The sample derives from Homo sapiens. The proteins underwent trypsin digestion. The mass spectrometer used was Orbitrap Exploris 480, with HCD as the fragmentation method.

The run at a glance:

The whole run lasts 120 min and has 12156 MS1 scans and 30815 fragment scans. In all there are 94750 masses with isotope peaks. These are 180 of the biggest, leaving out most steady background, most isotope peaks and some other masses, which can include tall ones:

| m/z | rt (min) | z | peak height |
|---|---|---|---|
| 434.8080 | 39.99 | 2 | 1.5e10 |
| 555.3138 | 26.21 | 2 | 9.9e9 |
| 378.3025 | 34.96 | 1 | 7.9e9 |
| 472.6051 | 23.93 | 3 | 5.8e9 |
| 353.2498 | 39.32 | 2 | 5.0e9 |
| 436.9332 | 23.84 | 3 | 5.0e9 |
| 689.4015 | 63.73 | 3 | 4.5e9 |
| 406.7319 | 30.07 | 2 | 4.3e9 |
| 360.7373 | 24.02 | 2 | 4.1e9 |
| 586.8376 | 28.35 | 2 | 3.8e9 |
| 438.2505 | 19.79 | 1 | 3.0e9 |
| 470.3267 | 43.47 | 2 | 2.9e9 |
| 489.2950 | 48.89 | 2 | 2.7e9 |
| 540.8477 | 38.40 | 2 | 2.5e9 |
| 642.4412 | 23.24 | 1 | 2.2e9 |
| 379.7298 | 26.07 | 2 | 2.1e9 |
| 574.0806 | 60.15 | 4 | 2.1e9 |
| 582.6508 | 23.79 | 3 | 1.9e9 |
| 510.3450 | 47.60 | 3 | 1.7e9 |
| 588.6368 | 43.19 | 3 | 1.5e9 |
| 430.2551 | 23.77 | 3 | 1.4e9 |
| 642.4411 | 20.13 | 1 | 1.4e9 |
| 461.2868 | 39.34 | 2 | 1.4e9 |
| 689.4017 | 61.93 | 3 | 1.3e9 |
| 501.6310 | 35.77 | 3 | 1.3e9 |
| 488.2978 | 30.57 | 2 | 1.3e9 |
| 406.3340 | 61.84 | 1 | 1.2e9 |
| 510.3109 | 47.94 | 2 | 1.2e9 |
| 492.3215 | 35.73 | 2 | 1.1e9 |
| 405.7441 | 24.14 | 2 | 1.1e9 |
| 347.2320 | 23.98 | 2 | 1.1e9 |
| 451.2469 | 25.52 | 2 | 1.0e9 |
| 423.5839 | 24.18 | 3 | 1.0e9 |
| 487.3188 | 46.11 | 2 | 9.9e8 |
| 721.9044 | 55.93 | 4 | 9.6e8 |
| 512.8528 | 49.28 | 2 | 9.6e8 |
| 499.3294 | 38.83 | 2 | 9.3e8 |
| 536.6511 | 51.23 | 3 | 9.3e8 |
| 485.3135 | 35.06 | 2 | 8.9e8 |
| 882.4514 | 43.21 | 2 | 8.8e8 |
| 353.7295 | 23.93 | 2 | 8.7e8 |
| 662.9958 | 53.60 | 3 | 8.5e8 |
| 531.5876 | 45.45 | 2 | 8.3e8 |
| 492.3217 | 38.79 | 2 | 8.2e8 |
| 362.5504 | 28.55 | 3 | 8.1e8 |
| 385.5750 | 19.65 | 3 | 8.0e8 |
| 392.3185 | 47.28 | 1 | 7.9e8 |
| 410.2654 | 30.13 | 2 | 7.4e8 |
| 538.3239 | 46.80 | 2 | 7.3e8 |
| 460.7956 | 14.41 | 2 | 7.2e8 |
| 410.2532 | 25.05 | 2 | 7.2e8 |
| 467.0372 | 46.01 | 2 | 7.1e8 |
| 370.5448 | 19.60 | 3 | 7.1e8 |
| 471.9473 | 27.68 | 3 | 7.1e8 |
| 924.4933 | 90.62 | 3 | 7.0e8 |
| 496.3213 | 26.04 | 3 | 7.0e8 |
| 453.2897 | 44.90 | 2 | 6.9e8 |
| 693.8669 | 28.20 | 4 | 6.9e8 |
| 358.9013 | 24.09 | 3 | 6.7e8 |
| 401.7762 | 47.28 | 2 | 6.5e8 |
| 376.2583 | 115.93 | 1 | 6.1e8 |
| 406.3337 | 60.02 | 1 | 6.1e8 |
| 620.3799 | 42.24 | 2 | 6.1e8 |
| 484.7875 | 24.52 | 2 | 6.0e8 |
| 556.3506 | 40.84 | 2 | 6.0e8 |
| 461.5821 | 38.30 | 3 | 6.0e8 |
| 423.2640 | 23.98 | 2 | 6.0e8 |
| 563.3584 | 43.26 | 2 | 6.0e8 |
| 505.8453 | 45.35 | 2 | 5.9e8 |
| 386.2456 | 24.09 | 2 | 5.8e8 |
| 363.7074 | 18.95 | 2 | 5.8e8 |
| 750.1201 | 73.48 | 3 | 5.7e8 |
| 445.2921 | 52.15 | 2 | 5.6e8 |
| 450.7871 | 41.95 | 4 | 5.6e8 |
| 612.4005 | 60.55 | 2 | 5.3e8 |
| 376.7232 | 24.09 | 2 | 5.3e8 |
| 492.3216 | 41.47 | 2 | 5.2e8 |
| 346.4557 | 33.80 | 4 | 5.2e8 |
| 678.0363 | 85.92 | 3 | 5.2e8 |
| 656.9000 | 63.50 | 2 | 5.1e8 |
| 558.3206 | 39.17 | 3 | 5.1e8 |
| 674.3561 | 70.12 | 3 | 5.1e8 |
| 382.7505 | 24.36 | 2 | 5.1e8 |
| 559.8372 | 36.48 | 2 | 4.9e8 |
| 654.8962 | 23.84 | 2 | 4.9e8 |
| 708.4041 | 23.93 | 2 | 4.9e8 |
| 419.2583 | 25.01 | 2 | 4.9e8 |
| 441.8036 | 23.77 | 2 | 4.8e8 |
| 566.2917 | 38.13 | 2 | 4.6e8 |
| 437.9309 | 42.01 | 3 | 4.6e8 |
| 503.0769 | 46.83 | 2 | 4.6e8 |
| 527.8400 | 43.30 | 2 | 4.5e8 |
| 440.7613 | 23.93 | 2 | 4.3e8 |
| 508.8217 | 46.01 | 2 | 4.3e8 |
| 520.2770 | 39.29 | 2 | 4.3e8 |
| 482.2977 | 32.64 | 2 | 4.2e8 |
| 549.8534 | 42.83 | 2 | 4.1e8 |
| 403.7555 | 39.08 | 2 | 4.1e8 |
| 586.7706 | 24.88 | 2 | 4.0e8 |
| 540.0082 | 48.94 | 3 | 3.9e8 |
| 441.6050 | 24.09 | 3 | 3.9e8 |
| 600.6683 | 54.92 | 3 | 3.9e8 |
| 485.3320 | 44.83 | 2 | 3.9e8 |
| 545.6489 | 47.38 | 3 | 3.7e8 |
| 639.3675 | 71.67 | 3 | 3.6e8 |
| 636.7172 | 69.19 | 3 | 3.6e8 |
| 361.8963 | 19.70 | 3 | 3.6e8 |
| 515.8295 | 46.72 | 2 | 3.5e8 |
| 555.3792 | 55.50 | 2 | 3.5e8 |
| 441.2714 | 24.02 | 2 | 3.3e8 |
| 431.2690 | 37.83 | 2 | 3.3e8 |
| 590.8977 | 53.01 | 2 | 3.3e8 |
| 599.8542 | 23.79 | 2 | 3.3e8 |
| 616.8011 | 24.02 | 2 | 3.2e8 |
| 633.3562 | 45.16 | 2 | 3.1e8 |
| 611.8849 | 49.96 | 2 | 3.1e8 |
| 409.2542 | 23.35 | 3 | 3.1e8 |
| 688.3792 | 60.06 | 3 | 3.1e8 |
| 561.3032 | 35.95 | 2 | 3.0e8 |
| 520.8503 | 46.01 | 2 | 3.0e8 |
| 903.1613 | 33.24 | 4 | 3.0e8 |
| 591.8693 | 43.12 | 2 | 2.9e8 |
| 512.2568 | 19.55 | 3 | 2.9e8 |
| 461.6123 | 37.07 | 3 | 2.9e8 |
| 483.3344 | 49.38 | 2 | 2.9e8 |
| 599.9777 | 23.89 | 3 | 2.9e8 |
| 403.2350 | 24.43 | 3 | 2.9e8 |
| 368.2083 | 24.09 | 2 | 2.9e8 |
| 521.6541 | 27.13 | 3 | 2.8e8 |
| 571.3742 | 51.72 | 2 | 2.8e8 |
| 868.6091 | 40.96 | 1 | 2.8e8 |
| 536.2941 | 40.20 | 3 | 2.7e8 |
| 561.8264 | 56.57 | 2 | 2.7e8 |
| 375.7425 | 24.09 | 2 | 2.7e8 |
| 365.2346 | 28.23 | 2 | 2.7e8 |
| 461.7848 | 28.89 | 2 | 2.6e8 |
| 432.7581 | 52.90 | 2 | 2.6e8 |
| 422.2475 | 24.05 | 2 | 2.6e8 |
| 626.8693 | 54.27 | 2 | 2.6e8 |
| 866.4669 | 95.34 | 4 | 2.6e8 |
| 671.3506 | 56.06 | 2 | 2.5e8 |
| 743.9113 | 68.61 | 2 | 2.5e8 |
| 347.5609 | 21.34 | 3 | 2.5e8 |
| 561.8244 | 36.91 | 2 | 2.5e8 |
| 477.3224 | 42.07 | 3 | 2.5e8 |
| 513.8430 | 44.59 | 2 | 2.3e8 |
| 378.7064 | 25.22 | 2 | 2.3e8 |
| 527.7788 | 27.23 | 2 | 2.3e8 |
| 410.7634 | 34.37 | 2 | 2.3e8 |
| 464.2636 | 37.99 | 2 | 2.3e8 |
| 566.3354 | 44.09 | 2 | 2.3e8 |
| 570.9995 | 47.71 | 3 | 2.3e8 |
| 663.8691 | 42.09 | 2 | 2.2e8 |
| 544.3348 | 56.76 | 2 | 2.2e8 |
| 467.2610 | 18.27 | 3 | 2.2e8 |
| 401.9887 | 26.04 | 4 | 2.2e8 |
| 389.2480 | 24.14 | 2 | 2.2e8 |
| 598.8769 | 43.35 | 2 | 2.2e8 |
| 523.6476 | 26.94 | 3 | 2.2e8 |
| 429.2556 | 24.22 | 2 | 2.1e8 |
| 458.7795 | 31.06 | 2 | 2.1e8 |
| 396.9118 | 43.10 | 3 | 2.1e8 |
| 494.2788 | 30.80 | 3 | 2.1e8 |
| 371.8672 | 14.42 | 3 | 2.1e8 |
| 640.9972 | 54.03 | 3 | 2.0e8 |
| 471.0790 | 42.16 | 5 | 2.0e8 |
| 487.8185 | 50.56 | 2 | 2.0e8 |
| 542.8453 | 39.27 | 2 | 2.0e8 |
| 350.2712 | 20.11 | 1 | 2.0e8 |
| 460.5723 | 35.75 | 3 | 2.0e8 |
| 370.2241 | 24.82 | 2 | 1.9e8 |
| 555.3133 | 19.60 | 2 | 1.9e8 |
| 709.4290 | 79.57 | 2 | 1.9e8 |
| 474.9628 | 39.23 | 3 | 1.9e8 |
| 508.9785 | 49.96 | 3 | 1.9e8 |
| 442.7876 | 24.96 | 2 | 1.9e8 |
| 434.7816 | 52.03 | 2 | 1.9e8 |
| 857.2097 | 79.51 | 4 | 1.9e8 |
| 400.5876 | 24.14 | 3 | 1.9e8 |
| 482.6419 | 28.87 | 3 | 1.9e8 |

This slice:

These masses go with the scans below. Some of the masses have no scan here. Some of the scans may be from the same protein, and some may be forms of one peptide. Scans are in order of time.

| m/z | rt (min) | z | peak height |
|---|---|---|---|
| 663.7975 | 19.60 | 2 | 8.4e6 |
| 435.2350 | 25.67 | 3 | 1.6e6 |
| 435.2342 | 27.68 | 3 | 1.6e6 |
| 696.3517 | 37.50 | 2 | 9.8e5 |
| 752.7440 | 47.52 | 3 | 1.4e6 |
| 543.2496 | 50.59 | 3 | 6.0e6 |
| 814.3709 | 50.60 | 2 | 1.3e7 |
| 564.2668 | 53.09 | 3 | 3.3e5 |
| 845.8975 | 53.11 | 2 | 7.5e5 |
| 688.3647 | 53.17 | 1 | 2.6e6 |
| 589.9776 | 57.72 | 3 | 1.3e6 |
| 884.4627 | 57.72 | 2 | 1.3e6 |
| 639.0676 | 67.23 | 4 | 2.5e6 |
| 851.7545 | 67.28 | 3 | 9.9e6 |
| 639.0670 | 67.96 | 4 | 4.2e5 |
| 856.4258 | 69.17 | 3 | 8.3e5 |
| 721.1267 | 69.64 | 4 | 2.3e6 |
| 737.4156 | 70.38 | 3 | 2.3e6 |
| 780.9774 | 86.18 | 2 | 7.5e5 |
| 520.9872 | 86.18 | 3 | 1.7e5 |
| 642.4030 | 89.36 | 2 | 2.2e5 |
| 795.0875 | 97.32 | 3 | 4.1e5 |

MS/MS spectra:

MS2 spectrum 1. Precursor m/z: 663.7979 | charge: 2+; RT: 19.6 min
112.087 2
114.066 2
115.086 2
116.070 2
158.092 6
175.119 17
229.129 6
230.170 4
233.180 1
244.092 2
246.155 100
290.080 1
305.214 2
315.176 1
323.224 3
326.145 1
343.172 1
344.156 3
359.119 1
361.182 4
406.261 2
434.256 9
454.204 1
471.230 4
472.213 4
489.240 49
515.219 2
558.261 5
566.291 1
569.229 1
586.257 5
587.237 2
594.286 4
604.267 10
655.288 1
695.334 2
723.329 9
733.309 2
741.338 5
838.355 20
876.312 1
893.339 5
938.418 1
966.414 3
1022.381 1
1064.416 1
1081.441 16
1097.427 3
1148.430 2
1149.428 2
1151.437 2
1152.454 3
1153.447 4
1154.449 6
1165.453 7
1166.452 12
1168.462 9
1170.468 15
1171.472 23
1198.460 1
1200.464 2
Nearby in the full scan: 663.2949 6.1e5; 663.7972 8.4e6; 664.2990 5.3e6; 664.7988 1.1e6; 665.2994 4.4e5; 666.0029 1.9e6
Marked peaks: y1 = 175.119 | y2 = 246.155 | y3 = 361.182 | y4 = 489.240 | y5 = 604.267 | y6 = 733.309 | y7 = 893.339 | b1 = 434.256 | b2 = 594.286 | b3 = 723.329 | b4 = 838.355 | b5 = 966.414 | b6 = 1081.441 | y1-NH3 = 158.092 | y2-NH3 = 229.129 | y3-H2O = 343.172 | y3-NH3 = 344.156 | y4-H2O = 471.230 | y4-NH3 = 472.213 | y5-H2O = 586.257 | y5-NH3 = 587.237 | y7-NH3 = 876.312 | b6-NH3 = 1064.416 | a1 = 406.261 | a2 = 566.291 | a3 = 695.334 | a5 = 938.418 | p-NH3²⁺ = 655.288 | internal N[+0.9840]Q = 244.092 | internal C[+57.0215]E = 290.080 | internal N[+0.9840]QD = 359.119 | imm R-NH3 = 112.087 | cleaved tag = 305.214
ID: [+304.2071]-EC[+57.0215]EN[+0.9840]QDAR (near certain)
Protein: Versican core protein (VCAN, P13611)

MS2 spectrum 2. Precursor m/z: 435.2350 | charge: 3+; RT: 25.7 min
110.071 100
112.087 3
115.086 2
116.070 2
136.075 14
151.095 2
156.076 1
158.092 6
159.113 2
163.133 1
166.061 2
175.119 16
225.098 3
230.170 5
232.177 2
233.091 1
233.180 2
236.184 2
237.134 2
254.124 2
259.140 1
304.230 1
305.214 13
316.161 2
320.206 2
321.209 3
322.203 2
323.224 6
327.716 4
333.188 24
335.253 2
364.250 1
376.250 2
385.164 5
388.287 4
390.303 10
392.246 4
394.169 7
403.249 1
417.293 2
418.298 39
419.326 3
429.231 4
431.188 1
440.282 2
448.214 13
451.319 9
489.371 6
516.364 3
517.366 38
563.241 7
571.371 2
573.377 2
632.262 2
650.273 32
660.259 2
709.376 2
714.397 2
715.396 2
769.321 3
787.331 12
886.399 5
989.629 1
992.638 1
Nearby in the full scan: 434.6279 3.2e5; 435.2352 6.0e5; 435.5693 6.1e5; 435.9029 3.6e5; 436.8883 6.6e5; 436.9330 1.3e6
Marked peaks: y1 = 175.119 | y3 = 333.188 | y4 = 448.214 | y5 = 563.241 | y6 = 650.273 | y7 = 787.331 | y7²⁺ = 394.169 | y8 = 886.399 | b1 = 418.298 | b2 = 517.366 | b3²⁺ = 327.716 | y1-NH3 = 158.092 | y2-NH3 = 259.140 | y3-NH3 = 316.161 | y4-NH3 = 431.188 | y6-H2O = 632.262 | y7-H2O = 769.321 | y7-H2O²⁺ = 385.164 | a1 = 390.303 | a2 = 489.371 | p-H2O³⁺ = 429.231 | internal HS = 225.098 | internal VH = 237.134 | imm H = 110.071 | imm R-NH3 = 112.087 | cleaved tag = 305.214
ID: [+304.2071]-LVHSN[+0.9840]DGTR (near certain)
Protein: Smoothelin (SMTN, P53814)

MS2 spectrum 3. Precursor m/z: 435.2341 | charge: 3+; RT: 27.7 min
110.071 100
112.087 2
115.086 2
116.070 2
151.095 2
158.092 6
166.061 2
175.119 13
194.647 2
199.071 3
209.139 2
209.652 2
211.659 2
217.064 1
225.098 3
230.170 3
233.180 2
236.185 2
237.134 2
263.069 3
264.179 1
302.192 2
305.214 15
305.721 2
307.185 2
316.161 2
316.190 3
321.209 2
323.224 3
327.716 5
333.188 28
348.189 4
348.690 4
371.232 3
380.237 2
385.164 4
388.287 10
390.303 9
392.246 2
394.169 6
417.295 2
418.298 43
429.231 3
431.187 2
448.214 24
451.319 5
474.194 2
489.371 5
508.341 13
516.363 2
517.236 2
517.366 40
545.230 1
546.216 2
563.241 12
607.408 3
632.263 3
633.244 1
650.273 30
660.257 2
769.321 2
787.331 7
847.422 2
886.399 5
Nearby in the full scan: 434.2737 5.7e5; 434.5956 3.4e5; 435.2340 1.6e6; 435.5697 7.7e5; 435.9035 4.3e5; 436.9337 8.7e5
Same precursor as scan 2, but 2 min later. Recurring here: scan 2's y1, y3, y4, y5, y6, y7, y7²⁺ and y8.
Marked peaks: y1 = 175.119 | y3 = 333.188 | y4 = 448.214 | y5 = 563.241 | y6 = 650.273 | y7 = 787.331 | y7²⁺ = 394.169 | y8 = 886.399 | b1 = 418.298 | b2 = 517.366 | b3²⁺ = 327.716 | b4²⁺ = 371.232 | y1-NH3 = 158.092 | y3-NH3 = 316.161 | y4-NH3 = 431.187 | y5-H2O = 545.230 | y5-NH3 = 546.216 | y6-H2O = 632.263 | y6-NH3 = 633.244 | y7-H2O = 769.321 | y7-H2O²⁺ = 385.164 | a1 = 390.303 | a2 = 489.371 | p-H2O³⁺ = 429.231 | internal VH-CO = 209.139 | internal HS = 225.098 | internal VH = 237.134 | imm H = 110.071 | imm R-NH3 = 112.087 | cleaved tag = 305.214
ID: [+304.2071]-LVHSN[+0.9840]DGTR (near certain)
Protein: Smoothelin (SMTN, P53814)

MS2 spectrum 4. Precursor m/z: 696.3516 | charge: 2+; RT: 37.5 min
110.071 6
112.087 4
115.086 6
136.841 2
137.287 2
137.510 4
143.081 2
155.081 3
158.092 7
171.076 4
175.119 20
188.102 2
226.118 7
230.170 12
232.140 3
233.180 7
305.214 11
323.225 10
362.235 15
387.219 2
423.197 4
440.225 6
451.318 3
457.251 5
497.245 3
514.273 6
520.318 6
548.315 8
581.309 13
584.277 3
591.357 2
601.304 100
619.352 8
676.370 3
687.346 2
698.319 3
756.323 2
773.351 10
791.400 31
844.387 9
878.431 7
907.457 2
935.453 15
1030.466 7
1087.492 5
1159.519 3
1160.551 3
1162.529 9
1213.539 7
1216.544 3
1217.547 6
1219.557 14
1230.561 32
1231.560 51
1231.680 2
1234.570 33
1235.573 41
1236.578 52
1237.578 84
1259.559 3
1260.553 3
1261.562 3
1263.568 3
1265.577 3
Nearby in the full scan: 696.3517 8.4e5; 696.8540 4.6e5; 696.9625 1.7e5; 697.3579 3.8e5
Marked peaks: y1 = 175.119 | y2 = 232.140 | y4 = 457.251 | y5 = 514.273 | y6 = 601.304 | y8 = 773.351 | y9 = 844.387 | y10 = 1030.466 | b1 = 362.235 | b2 = 548.315 | b3 = 619.352 | b4 = 676.370 | b5 = 791.400 | b6 = 878.431 | b7 = 935.453 | y1-NH3 = 158.092 | y4-NH3 = 440.225 | y5-NH3 = 497.245 | y6-NH3 = 584.277 | y7-H2O = 698.319 | y8-NH3 = 756.323 | a2 = 520.318 | a3 = 591.357 | a7 = 907.457 | p-H2O²⁺ = 687.346 | imm R-NH3 = 112.087 | cleaved tag = 305.214
ID: [+304.2071]-GWAGDSGPQGR (near certain)
Protein: Collagen alpha-2(IV) chain (COL4A2, P08572)

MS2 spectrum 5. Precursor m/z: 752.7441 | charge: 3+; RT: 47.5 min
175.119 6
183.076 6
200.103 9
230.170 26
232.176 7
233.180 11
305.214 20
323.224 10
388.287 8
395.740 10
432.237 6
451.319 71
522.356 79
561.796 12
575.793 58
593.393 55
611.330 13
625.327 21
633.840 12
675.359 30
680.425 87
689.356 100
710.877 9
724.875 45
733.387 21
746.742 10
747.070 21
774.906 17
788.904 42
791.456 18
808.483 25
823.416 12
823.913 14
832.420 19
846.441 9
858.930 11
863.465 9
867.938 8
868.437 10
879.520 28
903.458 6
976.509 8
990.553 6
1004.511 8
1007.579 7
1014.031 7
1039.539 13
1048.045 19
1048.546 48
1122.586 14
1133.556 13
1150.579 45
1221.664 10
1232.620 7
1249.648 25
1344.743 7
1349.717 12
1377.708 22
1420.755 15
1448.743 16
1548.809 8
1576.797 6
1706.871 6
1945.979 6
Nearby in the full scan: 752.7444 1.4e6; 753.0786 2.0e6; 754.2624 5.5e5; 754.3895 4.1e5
Marked peaks: y1 = 451.319 | y2 = 522.356 | y3 = 593.393 | y4 = 680.425 | y5 = 808.483 | y6 = 879.520 | y7 = 1007.579 | b4 = 863.465 | b4²⁺ = 432.237 | b7 = 1150.579 | b7²⁺ = 575.793 | b8 = 1249.648 | b8²⁺ = 625.327 | b9 = 1377.708 | b9²⁺ = 689.356 | b10 = 1448.743 | b10²⁺ = 724.875 | b11 = 1576.797 | b11²⁺ = 788.904 | b12²⁺ = 832.420 | b13²⁺ = 867.938 | b14²⁺ = 903.458 | y5-NH3 = 791.456 | y5-H2O²⁺ = 395.740 | y7-NH3 = 990.553 | b4-NH3 = 846.441 | b6-NH3 = 1004.511 | b7-NH3 = 1133.556 | b8-NH3 = 1232.620 | b12-H2O²⁺ = 823.416 | b12-NH3²⁺ = 823.913 | b13-H2O²⁺ = 858.930 | a7 = 1122.586 | a9 = 1349.717 | a10 = 1420.755 | a11 = 1548.809 | p-H2O³⁺ = 746.742 | p-NH3³⁺ = 747.070 | internal QA = 200.103 | cleaved tag = 305.214 | b13²⁺ 13C = 868.437
ID: [+304.2071]-SRWETGEVQAQSAAK[+304.2071] (near certain)
Protein: Lymphocyte-specific protein 1 (LSP1, P33241)

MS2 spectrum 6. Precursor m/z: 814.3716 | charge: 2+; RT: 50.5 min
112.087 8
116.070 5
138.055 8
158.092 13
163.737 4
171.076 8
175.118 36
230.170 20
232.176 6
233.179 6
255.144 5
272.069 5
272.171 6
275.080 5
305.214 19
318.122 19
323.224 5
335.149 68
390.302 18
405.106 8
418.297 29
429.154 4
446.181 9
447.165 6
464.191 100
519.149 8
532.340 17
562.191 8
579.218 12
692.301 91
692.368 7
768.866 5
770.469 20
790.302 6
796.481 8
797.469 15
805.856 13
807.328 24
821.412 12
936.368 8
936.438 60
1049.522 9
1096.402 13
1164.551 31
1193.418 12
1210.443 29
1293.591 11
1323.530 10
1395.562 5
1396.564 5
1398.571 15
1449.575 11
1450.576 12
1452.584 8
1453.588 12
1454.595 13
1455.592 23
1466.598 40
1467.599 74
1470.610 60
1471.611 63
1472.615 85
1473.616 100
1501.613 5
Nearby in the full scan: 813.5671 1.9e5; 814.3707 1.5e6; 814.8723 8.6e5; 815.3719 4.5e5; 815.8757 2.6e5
Marked peaks: y1 = 175.118 | y2 = 335.149 | y3 = 464.191 | y4 = 579.218 | y5 = 692.301 | y6 = 807.328 | y7 = 936.368 | y8 = 1096.402 | y9 = 1210.443 | b1 = 418.297 | b2 = 532.340 | b3 = 692.368 | b4 = 821.412 | b5 = 936.438 | b6 = 1049.522 | b7 = 1164.551 | b8 = 1293.591 | y1-NH3 = 158.092 | y2-NH3 = 318.122 | y3-H2O = 446.181 | y3-NH3 = 447.165 | y4-NH3 = 562.191 | y6-NH3 = 790.302 | y9-NH3 = 1193.418 | a1 = 390.302 | p-NH3²⁺ = 805.856 | internal NC[+57.0215] = 275.080 | internal C[+57.0215]ED = 405.106 | internal NC[+57.0215]ED = 519.149 | imm R-NH3 = 112.087 | cleaved tag = 305.214
ID: [+304.2071]-LNC[+57.0215]EDIDEC[+57.0215]R (near certain)
Protein: EGF-containing fibulin-like extracellular matrix protein 1 (EFEMP1, Q12805)

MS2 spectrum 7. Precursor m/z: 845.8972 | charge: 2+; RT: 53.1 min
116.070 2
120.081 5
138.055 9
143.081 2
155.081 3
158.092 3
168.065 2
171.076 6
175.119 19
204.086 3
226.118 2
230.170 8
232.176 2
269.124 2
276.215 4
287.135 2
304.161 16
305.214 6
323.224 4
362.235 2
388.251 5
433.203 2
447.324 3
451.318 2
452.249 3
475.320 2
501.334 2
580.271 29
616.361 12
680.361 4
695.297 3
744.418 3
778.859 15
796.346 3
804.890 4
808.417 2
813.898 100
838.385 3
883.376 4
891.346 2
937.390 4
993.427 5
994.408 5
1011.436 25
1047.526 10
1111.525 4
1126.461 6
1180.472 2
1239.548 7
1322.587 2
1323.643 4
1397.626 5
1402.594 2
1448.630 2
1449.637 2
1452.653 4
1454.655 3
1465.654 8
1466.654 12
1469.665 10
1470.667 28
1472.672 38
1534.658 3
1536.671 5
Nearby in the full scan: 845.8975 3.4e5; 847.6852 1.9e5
Marked peaks: y1 = 175.119 | y2 = 304.161 | y3 = 433.203 | y4 = 580.271 | y5 = 695.297 | y6 = 796.346 | y7 = 883.376 | y8 = 1011.436 | y9 = 1126.461 | y10 = 1239.548 | b1 = 452.249 | b3 = 680.361 | b4 = 808.417 | b7 = 1111.525 | y1-NH3 = 158.092 | y2-NH3 = 287.135 | y8-H2O = 993.427 | y8-NH3 = 994.408 | b2-CH4SO = 501.334 | b3-CH4SO = 616.361 | b4-CH4SO = 744.418 | b7-CH4SO = 1047.526 | b9-CH4SO = 1323.643 | p-CH4SO²⁺ = 813.898 | imm F = 120.081 | cleaved tag = 305.214
ID: [+304.2071]-M[+15.9949]LDQSTDFEER (near certain)
Protein: Smoothelin (SMTN, P53814)

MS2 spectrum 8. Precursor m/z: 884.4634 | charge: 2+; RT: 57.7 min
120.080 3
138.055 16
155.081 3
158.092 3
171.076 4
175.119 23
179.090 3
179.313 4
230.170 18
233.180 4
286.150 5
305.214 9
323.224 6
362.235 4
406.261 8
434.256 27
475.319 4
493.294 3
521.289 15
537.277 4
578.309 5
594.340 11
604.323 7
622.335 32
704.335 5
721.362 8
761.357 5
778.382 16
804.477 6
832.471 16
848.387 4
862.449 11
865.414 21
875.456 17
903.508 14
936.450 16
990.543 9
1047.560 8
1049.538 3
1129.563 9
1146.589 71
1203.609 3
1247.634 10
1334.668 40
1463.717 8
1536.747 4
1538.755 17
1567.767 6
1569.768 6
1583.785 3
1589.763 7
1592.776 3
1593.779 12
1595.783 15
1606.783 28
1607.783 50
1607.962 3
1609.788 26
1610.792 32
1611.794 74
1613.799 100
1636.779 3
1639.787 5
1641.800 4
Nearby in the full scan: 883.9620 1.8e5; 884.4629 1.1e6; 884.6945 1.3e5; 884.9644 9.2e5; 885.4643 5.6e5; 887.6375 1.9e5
Marked peaks: y1 = 175.119 | y4 = 537.277 | y6 = 721.362 | y7 = 778.382 | y8 = 865.414 | y9 = 936.450 | y10 = 1049.538 | y11 = 1146.589 | y12 = 1247.634 | y13 = 1334.668 | b1 = 434.256 | b2 = 521.289 | b3 = 622.335 | b5 = 832.471 | b6 = 903.508 | b7 = 990.543 | b8 = 1047.560 | y1-NH3 = 158.092 | y2-NH3 = 286.150 | y6-NH3 = 704.335 | y7-NH3 = 761.357 | y8-NH3 = 848.387 | y11-NH3 = 1129.563 | b3-H2O = 604.323 | a1 = 406.261 | a2 = 493.294 | a3 = 594.340 | a5 = 804.477 | p-H2O²⁺ = 875.456 | internal GP = 155.081 | imm F = 120.080 | cleaved tag = 305.214
ID: [+304.2071]-ESTPLASGPSSFQR (near certain)
Protein: Smoothelin (SMTN, P53814)

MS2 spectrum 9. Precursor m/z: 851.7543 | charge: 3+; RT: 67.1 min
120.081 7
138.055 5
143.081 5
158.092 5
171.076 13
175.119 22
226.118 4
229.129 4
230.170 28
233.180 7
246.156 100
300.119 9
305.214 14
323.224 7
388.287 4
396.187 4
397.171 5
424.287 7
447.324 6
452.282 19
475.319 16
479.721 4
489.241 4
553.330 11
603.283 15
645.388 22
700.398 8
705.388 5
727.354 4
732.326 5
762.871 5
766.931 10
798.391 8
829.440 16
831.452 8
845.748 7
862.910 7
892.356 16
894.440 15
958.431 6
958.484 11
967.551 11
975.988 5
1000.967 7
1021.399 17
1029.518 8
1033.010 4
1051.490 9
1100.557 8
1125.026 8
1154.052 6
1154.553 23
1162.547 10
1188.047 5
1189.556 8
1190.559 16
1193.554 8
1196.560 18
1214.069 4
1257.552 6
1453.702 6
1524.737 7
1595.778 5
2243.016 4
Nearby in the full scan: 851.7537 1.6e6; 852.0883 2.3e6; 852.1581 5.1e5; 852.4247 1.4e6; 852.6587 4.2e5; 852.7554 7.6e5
Compared with scan 1, this peptide measures about 1226.66 Da heavier. The peaks in common include that scan's y1, y2 and y4.
Marked peaks: y1 = 175.119 | y2 = 246.156 | y4 = 489.241 | y5 = 603.283 | y6 = 732.326 | y7 = 892.356 | y8 = 1021.399 | y9 = 1453.702 | y9²⁺ = 727.354 | y10 = 1524.737 | y10²⁺ = 762.871 | y11 = 1595.778 | y11²⁺ = 798.391 | y12²⁺ = 862.910 | y14²⁺ = 1000.967 | y15²⁺ = 1051.490 | b1 = 452.282 | b2 = 553.330 | b3 = 700.398 | b4 = 829.440 | b5 = 958.484 | b6 = 1029.518 | b7 = 1100.557 | b8²⁺ = 766.931 | b9²⁺ = 831.452 | b11²⁺ = 975.988 | b12²⁺ = 1033.010 | b14²⁺ = 1154.553 | y1-NH3 = 158.092 | y2-NH3 = 229.129 | a1 = 424.287 | p-H2O³⁺ = 845.748 | internal AA = 143.081 | imm F = 120.081 | cleaved tag = 305.214
ID: [+304.2071]-FTFEEAAK[+304.2071]EC[+57.0215]ENQDAR (near certain)
Protein: Versican core protein (VCAN, P13611)

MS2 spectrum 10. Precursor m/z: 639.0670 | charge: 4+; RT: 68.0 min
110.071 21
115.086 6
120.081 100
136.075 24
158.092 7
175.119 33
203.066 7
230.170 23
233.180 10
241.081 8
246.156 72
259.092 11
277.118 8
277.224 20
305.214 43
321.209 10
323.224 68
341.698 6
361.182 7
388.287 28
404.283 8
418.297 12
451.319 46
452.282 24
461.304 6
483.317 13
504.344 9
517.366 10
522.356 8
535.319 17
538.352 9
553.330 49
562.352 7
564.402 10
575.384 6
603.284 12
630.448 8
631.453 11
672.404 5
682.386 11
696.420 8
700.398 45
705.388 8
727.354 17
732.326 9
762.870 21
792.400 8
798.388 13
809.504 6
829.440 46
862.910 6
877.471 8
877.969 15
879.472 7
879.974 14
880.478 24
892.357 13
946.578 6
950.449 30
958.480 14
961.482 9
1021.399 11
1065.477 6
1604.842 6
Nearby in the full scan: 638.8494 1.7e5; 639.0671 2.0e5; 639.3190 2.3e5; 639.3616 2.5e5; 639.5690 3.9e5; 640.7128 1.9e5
Same neutral mass as scan 9, at another charge. Shared peaks include that scan's y5, y6, y7, y8, y9²⁺, y10²⁺, y11²⁺ and y12²⁺.
Marked peaks: y1 = 175.119 | y2 = 246.156 | y3 = 361.182 | y5 = 603.284 | y6 = 732.326 | y7 = 892.357 | y8 = 1021.399 | y9²⁺ = 727.354 | y10²⁺ = 762.870 | y11²⁺ = 798.388 | y12²⁺ = 862.910 | b1 = 452.282 | b2 = 553.330 | b3 = 700.398 | b4 = 829.440 | b5 = 958.480 | y1-NH3 = 158.092 | b2-H2O = 535.319 | b3-H2O = 682.386 | a3 = 672.404 | internal EE-H2O = 241.081 | internal EE = 259.092 | internal FE = 277.118 | internal AK[+304.2071] = 504.344 | internal K[+304.2071]E = 562.352 | internal AAK[+304.2071] = 575.384 | imm F = 120.081 | cleaved tag = 305.214
ID: [+304.2071]-FTFEEAAK[+304.2071]EC[+57.0215]ENQDAR (near certain)
Protein: Versican core protein (VCAN, P13611)

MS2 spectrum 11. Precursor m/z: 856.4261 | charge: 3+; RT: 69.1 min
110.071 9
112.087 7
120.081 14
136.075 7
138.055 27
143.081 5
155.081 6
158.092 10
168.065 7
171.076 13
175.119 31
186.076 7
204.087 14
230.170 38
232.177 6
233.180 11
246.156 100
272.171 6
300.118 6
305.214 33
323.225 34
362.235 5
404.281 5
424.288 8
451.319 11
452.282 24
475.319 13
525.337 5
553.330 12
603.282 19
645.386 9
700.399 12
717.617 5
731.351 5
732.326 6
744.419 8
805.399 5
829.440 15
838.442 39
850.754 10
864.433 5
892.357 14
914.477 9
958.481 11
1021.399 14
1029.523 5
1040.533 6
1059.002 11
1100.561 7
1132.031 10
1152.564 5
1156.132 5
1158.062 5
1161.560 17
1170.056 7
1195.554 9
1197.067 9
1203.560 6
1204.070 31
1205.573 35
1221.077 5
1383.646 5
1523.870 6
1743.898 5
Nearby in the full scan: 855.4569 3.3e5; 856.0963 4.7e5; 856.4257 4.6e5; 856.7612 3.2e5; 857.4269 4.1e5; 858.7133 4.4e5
Relative to scan 9, this peptide measures about 14.02 Da heavier. Shared peaks include that scan's b5, b6, b7, y1, y2, y5, y6 and y7. Moved by the same mass, divided by the ion's charge: scan 9's b14²⁺ to 1161.560, y11²⁺ to 805.399.
Marked peaks: y1 = 175.119 | y2 = 246.156 | y5 = 603.282 | y6 = 732.326 | y7 = 892.357 | y11²⁺ = 805.399 | b1 = 452.282 | b2 = 553.330 | b3 = 700.399 | b4 = 829.440 | b5 = 958.481 | b6 = 1029.523 | b7 = 1100.561 | b14²⁺ = 1161.560 | y1-NH3 = 158.092 | b14-H2O²⁺ = 1152.564 | a1 = 424.288 | a2 = 525.337 | p-NH3³⁺ = 850.754 | imm R-NH3 = 112.087 | imm F = 120.081 | cleaved tag = 305.214
ID: [+304.2071]-FTFEEAAK[+304.2071]E[+14.0157]C[+57.0215]ENQDAR (likely)
Protein: Versican core protein (VCAN, P13611), if the peptide is right

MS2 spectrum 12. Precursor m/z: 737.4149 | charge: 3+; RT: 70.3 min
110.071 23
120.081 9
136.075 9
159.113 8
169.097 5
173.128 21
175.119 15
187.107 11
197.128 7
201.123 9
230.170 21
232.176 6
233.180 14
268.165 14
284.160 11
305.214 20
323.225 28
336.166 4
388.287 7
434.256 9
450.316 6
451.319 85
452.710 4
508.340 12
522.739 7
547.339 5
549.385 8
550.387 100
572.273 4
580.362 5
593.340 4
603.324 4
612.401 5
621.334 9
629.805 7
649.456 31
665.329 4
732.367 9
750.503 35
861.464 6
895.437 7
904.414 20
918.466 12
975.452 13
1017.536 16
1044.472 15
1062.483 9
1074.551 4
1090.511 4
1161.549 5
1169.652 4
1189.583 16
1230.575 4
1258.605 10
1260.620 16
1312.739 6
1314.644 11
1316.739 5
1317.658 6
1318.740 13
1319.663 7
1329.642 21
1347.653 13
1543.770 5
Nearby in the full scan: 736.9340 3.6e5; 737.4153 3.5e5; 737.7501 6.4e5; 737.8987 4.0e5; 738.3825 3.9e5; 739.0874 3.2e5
Marked peaks: y1 = 451.319 | y2 = 550.387 | y3 = 649.456 | y4 = 750.503 | b2 = 187.107 | b6 = 621.334 | b9 = 918.466 | b10 = 1017.536 | b11 = 1074.551 | b12 = 1189.583 | b13 = 1260.620 | b14 = 1347.653 | b2-H2O = 169.097 | b3-H2O = 268.165 | b6-H2O = 603.324 | b14-H2O = 1329.642 | b14-H2O²⁺ = 665.329 | b16-H2O = 1543.770 | a2 = 159.113 | a6 = 593.340 | a14 = 1319.663 | internal SL-CO = 173.128 | internal VP = 197.128 | internal SL = 201.123 | internal SVP = 284.160 | internal PTH = 336.166 | imm H = 110.071 | cleaved tag = 305.214
ID: VSVPTHPEAVGDASLTVVK[+304.2071] (near certain)
Protein: Versican core protein (VCAN, P13611)

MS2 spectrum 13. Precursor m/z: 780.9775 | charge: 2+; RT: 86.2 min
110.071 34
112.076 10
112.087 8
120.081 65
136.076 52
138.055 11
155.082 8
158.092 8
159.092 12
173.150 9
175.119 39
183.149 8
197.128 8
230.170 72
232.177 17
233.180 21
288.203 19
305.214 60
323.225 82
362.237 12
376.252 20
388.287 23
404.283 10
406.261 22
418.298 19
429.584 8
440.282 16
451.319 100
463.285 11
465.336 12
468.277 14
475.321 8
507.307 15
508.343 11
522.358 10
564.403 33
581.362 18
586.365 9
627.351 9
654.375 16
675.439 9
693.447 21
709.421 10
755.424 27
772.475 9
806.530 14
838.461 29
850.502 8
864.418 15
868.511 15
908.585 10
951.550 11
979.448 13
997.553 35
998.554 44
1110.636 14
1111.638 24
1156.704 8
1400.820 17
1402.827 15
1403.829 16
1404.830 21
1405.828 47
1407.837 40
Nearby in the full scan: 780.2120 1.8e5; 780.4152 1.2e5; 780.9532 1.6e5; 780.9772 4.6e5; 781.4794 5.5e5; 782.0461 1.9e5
Marked peaks: y1 = 451.319 | y2 = 564.403 | y3 = 693.447 | y4 = 806.530 | b1 = 406.261 | b2 = 507.307 | b3 = 654.375 | b4 = 755.424 | b5 = 868.511 | b6 = 997.553 | b7 = 1110.636 | y3-H2O = 675.439 | b5-H2O = 850.502 | imm F = 120.081 | cleaved tag = 305.214 | b6 13C = 998.554
ID: [+304.2071]-TTFTIEIK[+304.2071] (near certain)
Protein: Smoothelin (SMTN, P53814)

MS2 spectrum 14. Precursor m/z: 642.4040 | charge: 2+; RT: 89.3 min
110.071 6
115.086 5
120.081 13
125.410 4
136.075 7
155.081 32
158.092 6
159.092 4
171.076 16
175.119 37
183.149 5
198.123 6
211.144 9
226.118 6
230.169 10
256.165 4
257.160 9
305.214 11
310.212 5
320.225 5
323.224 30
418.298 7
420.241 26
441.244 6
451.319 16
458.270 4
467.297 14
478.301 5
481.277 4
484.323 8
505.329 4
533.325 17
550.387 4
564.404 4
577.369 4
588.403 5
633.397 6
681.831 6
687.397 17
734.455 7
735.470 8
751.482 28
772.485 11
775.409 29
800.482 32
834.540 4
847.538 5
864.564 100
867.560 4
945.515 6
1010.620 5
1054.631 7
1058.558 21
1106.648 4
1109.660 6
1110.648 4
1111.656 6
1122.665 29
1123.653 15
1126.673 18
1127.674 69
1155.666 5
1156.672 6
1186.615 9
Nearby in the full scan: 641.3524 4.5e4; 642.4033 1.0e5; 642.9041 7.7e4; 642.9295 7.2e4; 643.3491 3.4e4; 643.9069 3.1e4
Marked peaks: y1 = 175.119 | y4 = 484.323 | y7 = 751.482 | y8 = 864.564 | b1 = 420.241 | b2 = 533.325 | b4 = 687.397 | b5 = 800.482 | b7 = 1010.620 | y1-NH3 = 158.092 | y2-NH3 = 257.160 | y4-NH3 = 467.297 | y7-NH3 = 734.455 | y8-NH3 = 847.538 | a2 = 505.329 | a5 = 772.485 | p-H2O²⁺ = 633.397 | internal PLV = 310.212 | internal PGLPL = 478.301 | internal PGLPLV = 577.369 | cleaved tag = 305.214
ID: [+304.2071]-DLPGLPLVR (near certain)
Protein: ADAMTS-like protein 3 (ADAMTSL3, P82987)

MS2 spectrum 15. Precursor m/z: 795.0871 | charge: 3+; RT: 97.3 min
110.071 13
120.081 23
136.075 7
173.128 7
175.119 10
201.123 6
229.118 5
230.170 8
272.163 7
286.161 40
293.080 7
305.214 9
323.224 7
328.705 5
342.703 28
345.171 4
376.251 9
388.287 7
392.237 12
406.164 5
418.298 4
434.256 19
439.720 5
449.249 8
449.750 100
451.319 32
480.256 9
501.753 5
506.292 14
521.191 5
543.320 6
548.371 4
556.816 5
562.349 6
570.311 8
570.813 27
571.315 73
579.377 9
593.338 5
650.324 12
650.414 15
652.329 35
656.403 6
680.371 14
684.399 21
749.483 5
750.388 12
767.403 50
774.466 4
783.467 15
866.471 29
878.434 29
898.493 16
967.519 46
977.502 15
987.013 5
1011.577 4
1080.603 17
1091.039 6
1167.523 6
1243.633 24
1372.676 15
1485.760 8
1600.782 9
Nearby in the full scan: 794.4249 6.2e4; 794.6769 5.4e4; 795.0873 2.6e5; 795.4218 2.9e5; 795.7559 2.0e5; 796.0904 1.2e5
Marked peaks: y1 = 175.119 | y4 = 480.256 | y5 = 593.338 | y6 = 680.371 | y7 = 767.403 | y8 = 866.471 | y9 = 967.519 | y10 = 1080.603 | y11 = 1243.633 | y12 = 1372.676 | y13 = 1485.760 | y14 = 1600.782 | b1 = 434.256 | b2 = 571.315 | b2²⁺ = 286.161 | b3 = 684.399 | b3²⁺ = 342.703 | b4 = 783.467 | b4²⁺ = 392.237 | b5 = 898.493 | b5²⁺ = 449.750 | b6 = 1011.577 | b6²⁺ = 506.292 | b7²⁺ = 570.813 | b8²⁺ = 652.329 | a2 = 543.320 | a3 = 656.403 | internal TV-CO = 173.128 | internal TV = 201.123 | internal DL = 229.118 | internal EM[+31.9898] = 293.080 | internal LEM[+31.9898] = 406.164 | internal DLEM[+31.9898] = 521.191 | imm H = 110.071 | imm F = 120.081 | cleaved tag = 305.214
ID: [+304.2071]-EHIVDLEM[+31.9898]LTVSSIGTFR (very likely)
Protein: EGF-containing fibulin-like extracellular matrix protein 1 (EFEMP1, Q12805)

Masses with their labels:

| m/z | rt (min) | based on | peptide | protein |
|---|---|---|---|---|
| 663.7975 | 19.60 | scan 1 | [+304.2071]-EC[+57.0215]EN[+0.9840]QDAR | VCAN |
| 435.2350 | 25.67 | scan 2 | [+304.2071]-LVHSN[+0.9840]DGTR | SMTN |
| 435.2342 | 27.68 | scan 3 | [+304.2071]-LVHSN[+0.9840]DGTR | SMTN |
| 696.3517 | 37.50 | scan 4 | [+304.2071]-GWAGDSGPQGR | COL4A2 |
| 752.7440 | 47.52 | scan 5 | [+304.2071]-SRWETGEVQAQSAAK[+304.2071] | LSP1 |
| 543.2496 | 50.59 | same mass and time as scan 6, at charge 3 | [+304.2071]-LNC[+57.0215]EDIDEC[+57.0215]R | EFEMP1 |
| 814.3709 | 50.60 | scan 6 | [+304.2071]-LNC[+57.0215]EDIDEC[+57.0215]R | EFEMP1 |
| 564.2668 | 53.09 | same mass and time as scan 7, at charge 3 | [+304.2071]-M[+15.9949]LDQSTDFEER | SMTN |
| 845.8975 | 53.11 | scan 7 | [+304.2071]-M[+15.9949]LDQSTDFEER | SMTN |
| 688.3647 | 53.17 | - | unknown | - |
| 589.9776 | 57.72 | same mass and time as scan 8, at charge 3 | [+304.2071]-ESTPLASGPSSFQR | SMTN |
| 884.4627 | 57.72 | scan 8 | [+304.2071]-ESTPLASGPSSFQR | SMTN |
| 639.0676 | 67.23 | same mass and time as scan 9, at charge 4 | [+304.2071]-FTFEEAAK[+304.2071]EC[+57.0215]ENQDAR | VCAN |
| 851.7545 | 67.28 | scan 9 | [+304.2071]-FTFEEAAK[+304.2071]EC[+57.0215]ENQDAR | VCAN |
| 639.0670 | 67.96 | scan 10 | [+304.2071]-FTFEEAAK[+304.2071]EC[+57.0215]ENQDAR | VCAN |
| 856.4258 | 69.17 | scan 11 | [+304.2071]-FTFEEAAK[+304.2071]E[+14.0157]C[+57.0215]ENQDAR (uncertain) | VCAN, if the peptide is right |
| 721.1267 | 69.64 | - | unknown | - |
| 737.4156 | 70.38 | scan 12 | VSVPTHPEAVGDASLTVVK[+304.2071] | VCAN |
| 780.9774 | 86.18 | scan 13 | [+304.2071]-TTFTIEIK[+304.2071] | SMTN |
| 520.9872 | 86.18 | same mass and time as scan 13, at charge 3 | [+304.2071]-TTFTIEIK[+304.2071] | SMTN |
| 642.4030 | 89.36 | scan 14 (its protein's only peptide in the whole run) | [+304.2071]-DLPGLPLVR | ADAMTSL3 (rests on one peptide) |
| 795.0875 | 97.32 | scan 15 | [+304.2071]-EHIVDLEM[+31.9898]LTVSSIGTFR | EFEMP1 |

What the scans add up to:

- Scans 1, 9, 10 and 12: 3 peptides of Versican core protein (VCAN, P13611). These scans cover residues 101-119 and 261-276 of its 3396 residues. Scan 11 may belong here too.
- Scans 2, 3, 7, 8 and 13: 4 peptides of Smoothelin (SMTN, P53814). These scans cover residues 313-326, 459-466, 595-605 and 672-680 of its 917 residues.
- Scans 6 and 15: 2 peptides of EGF-containing fibulin-like extracellular matrix protein 1 (EFEMP1, Q12805). These scans cover residues 290-299 and 460-477 of its 493 residues.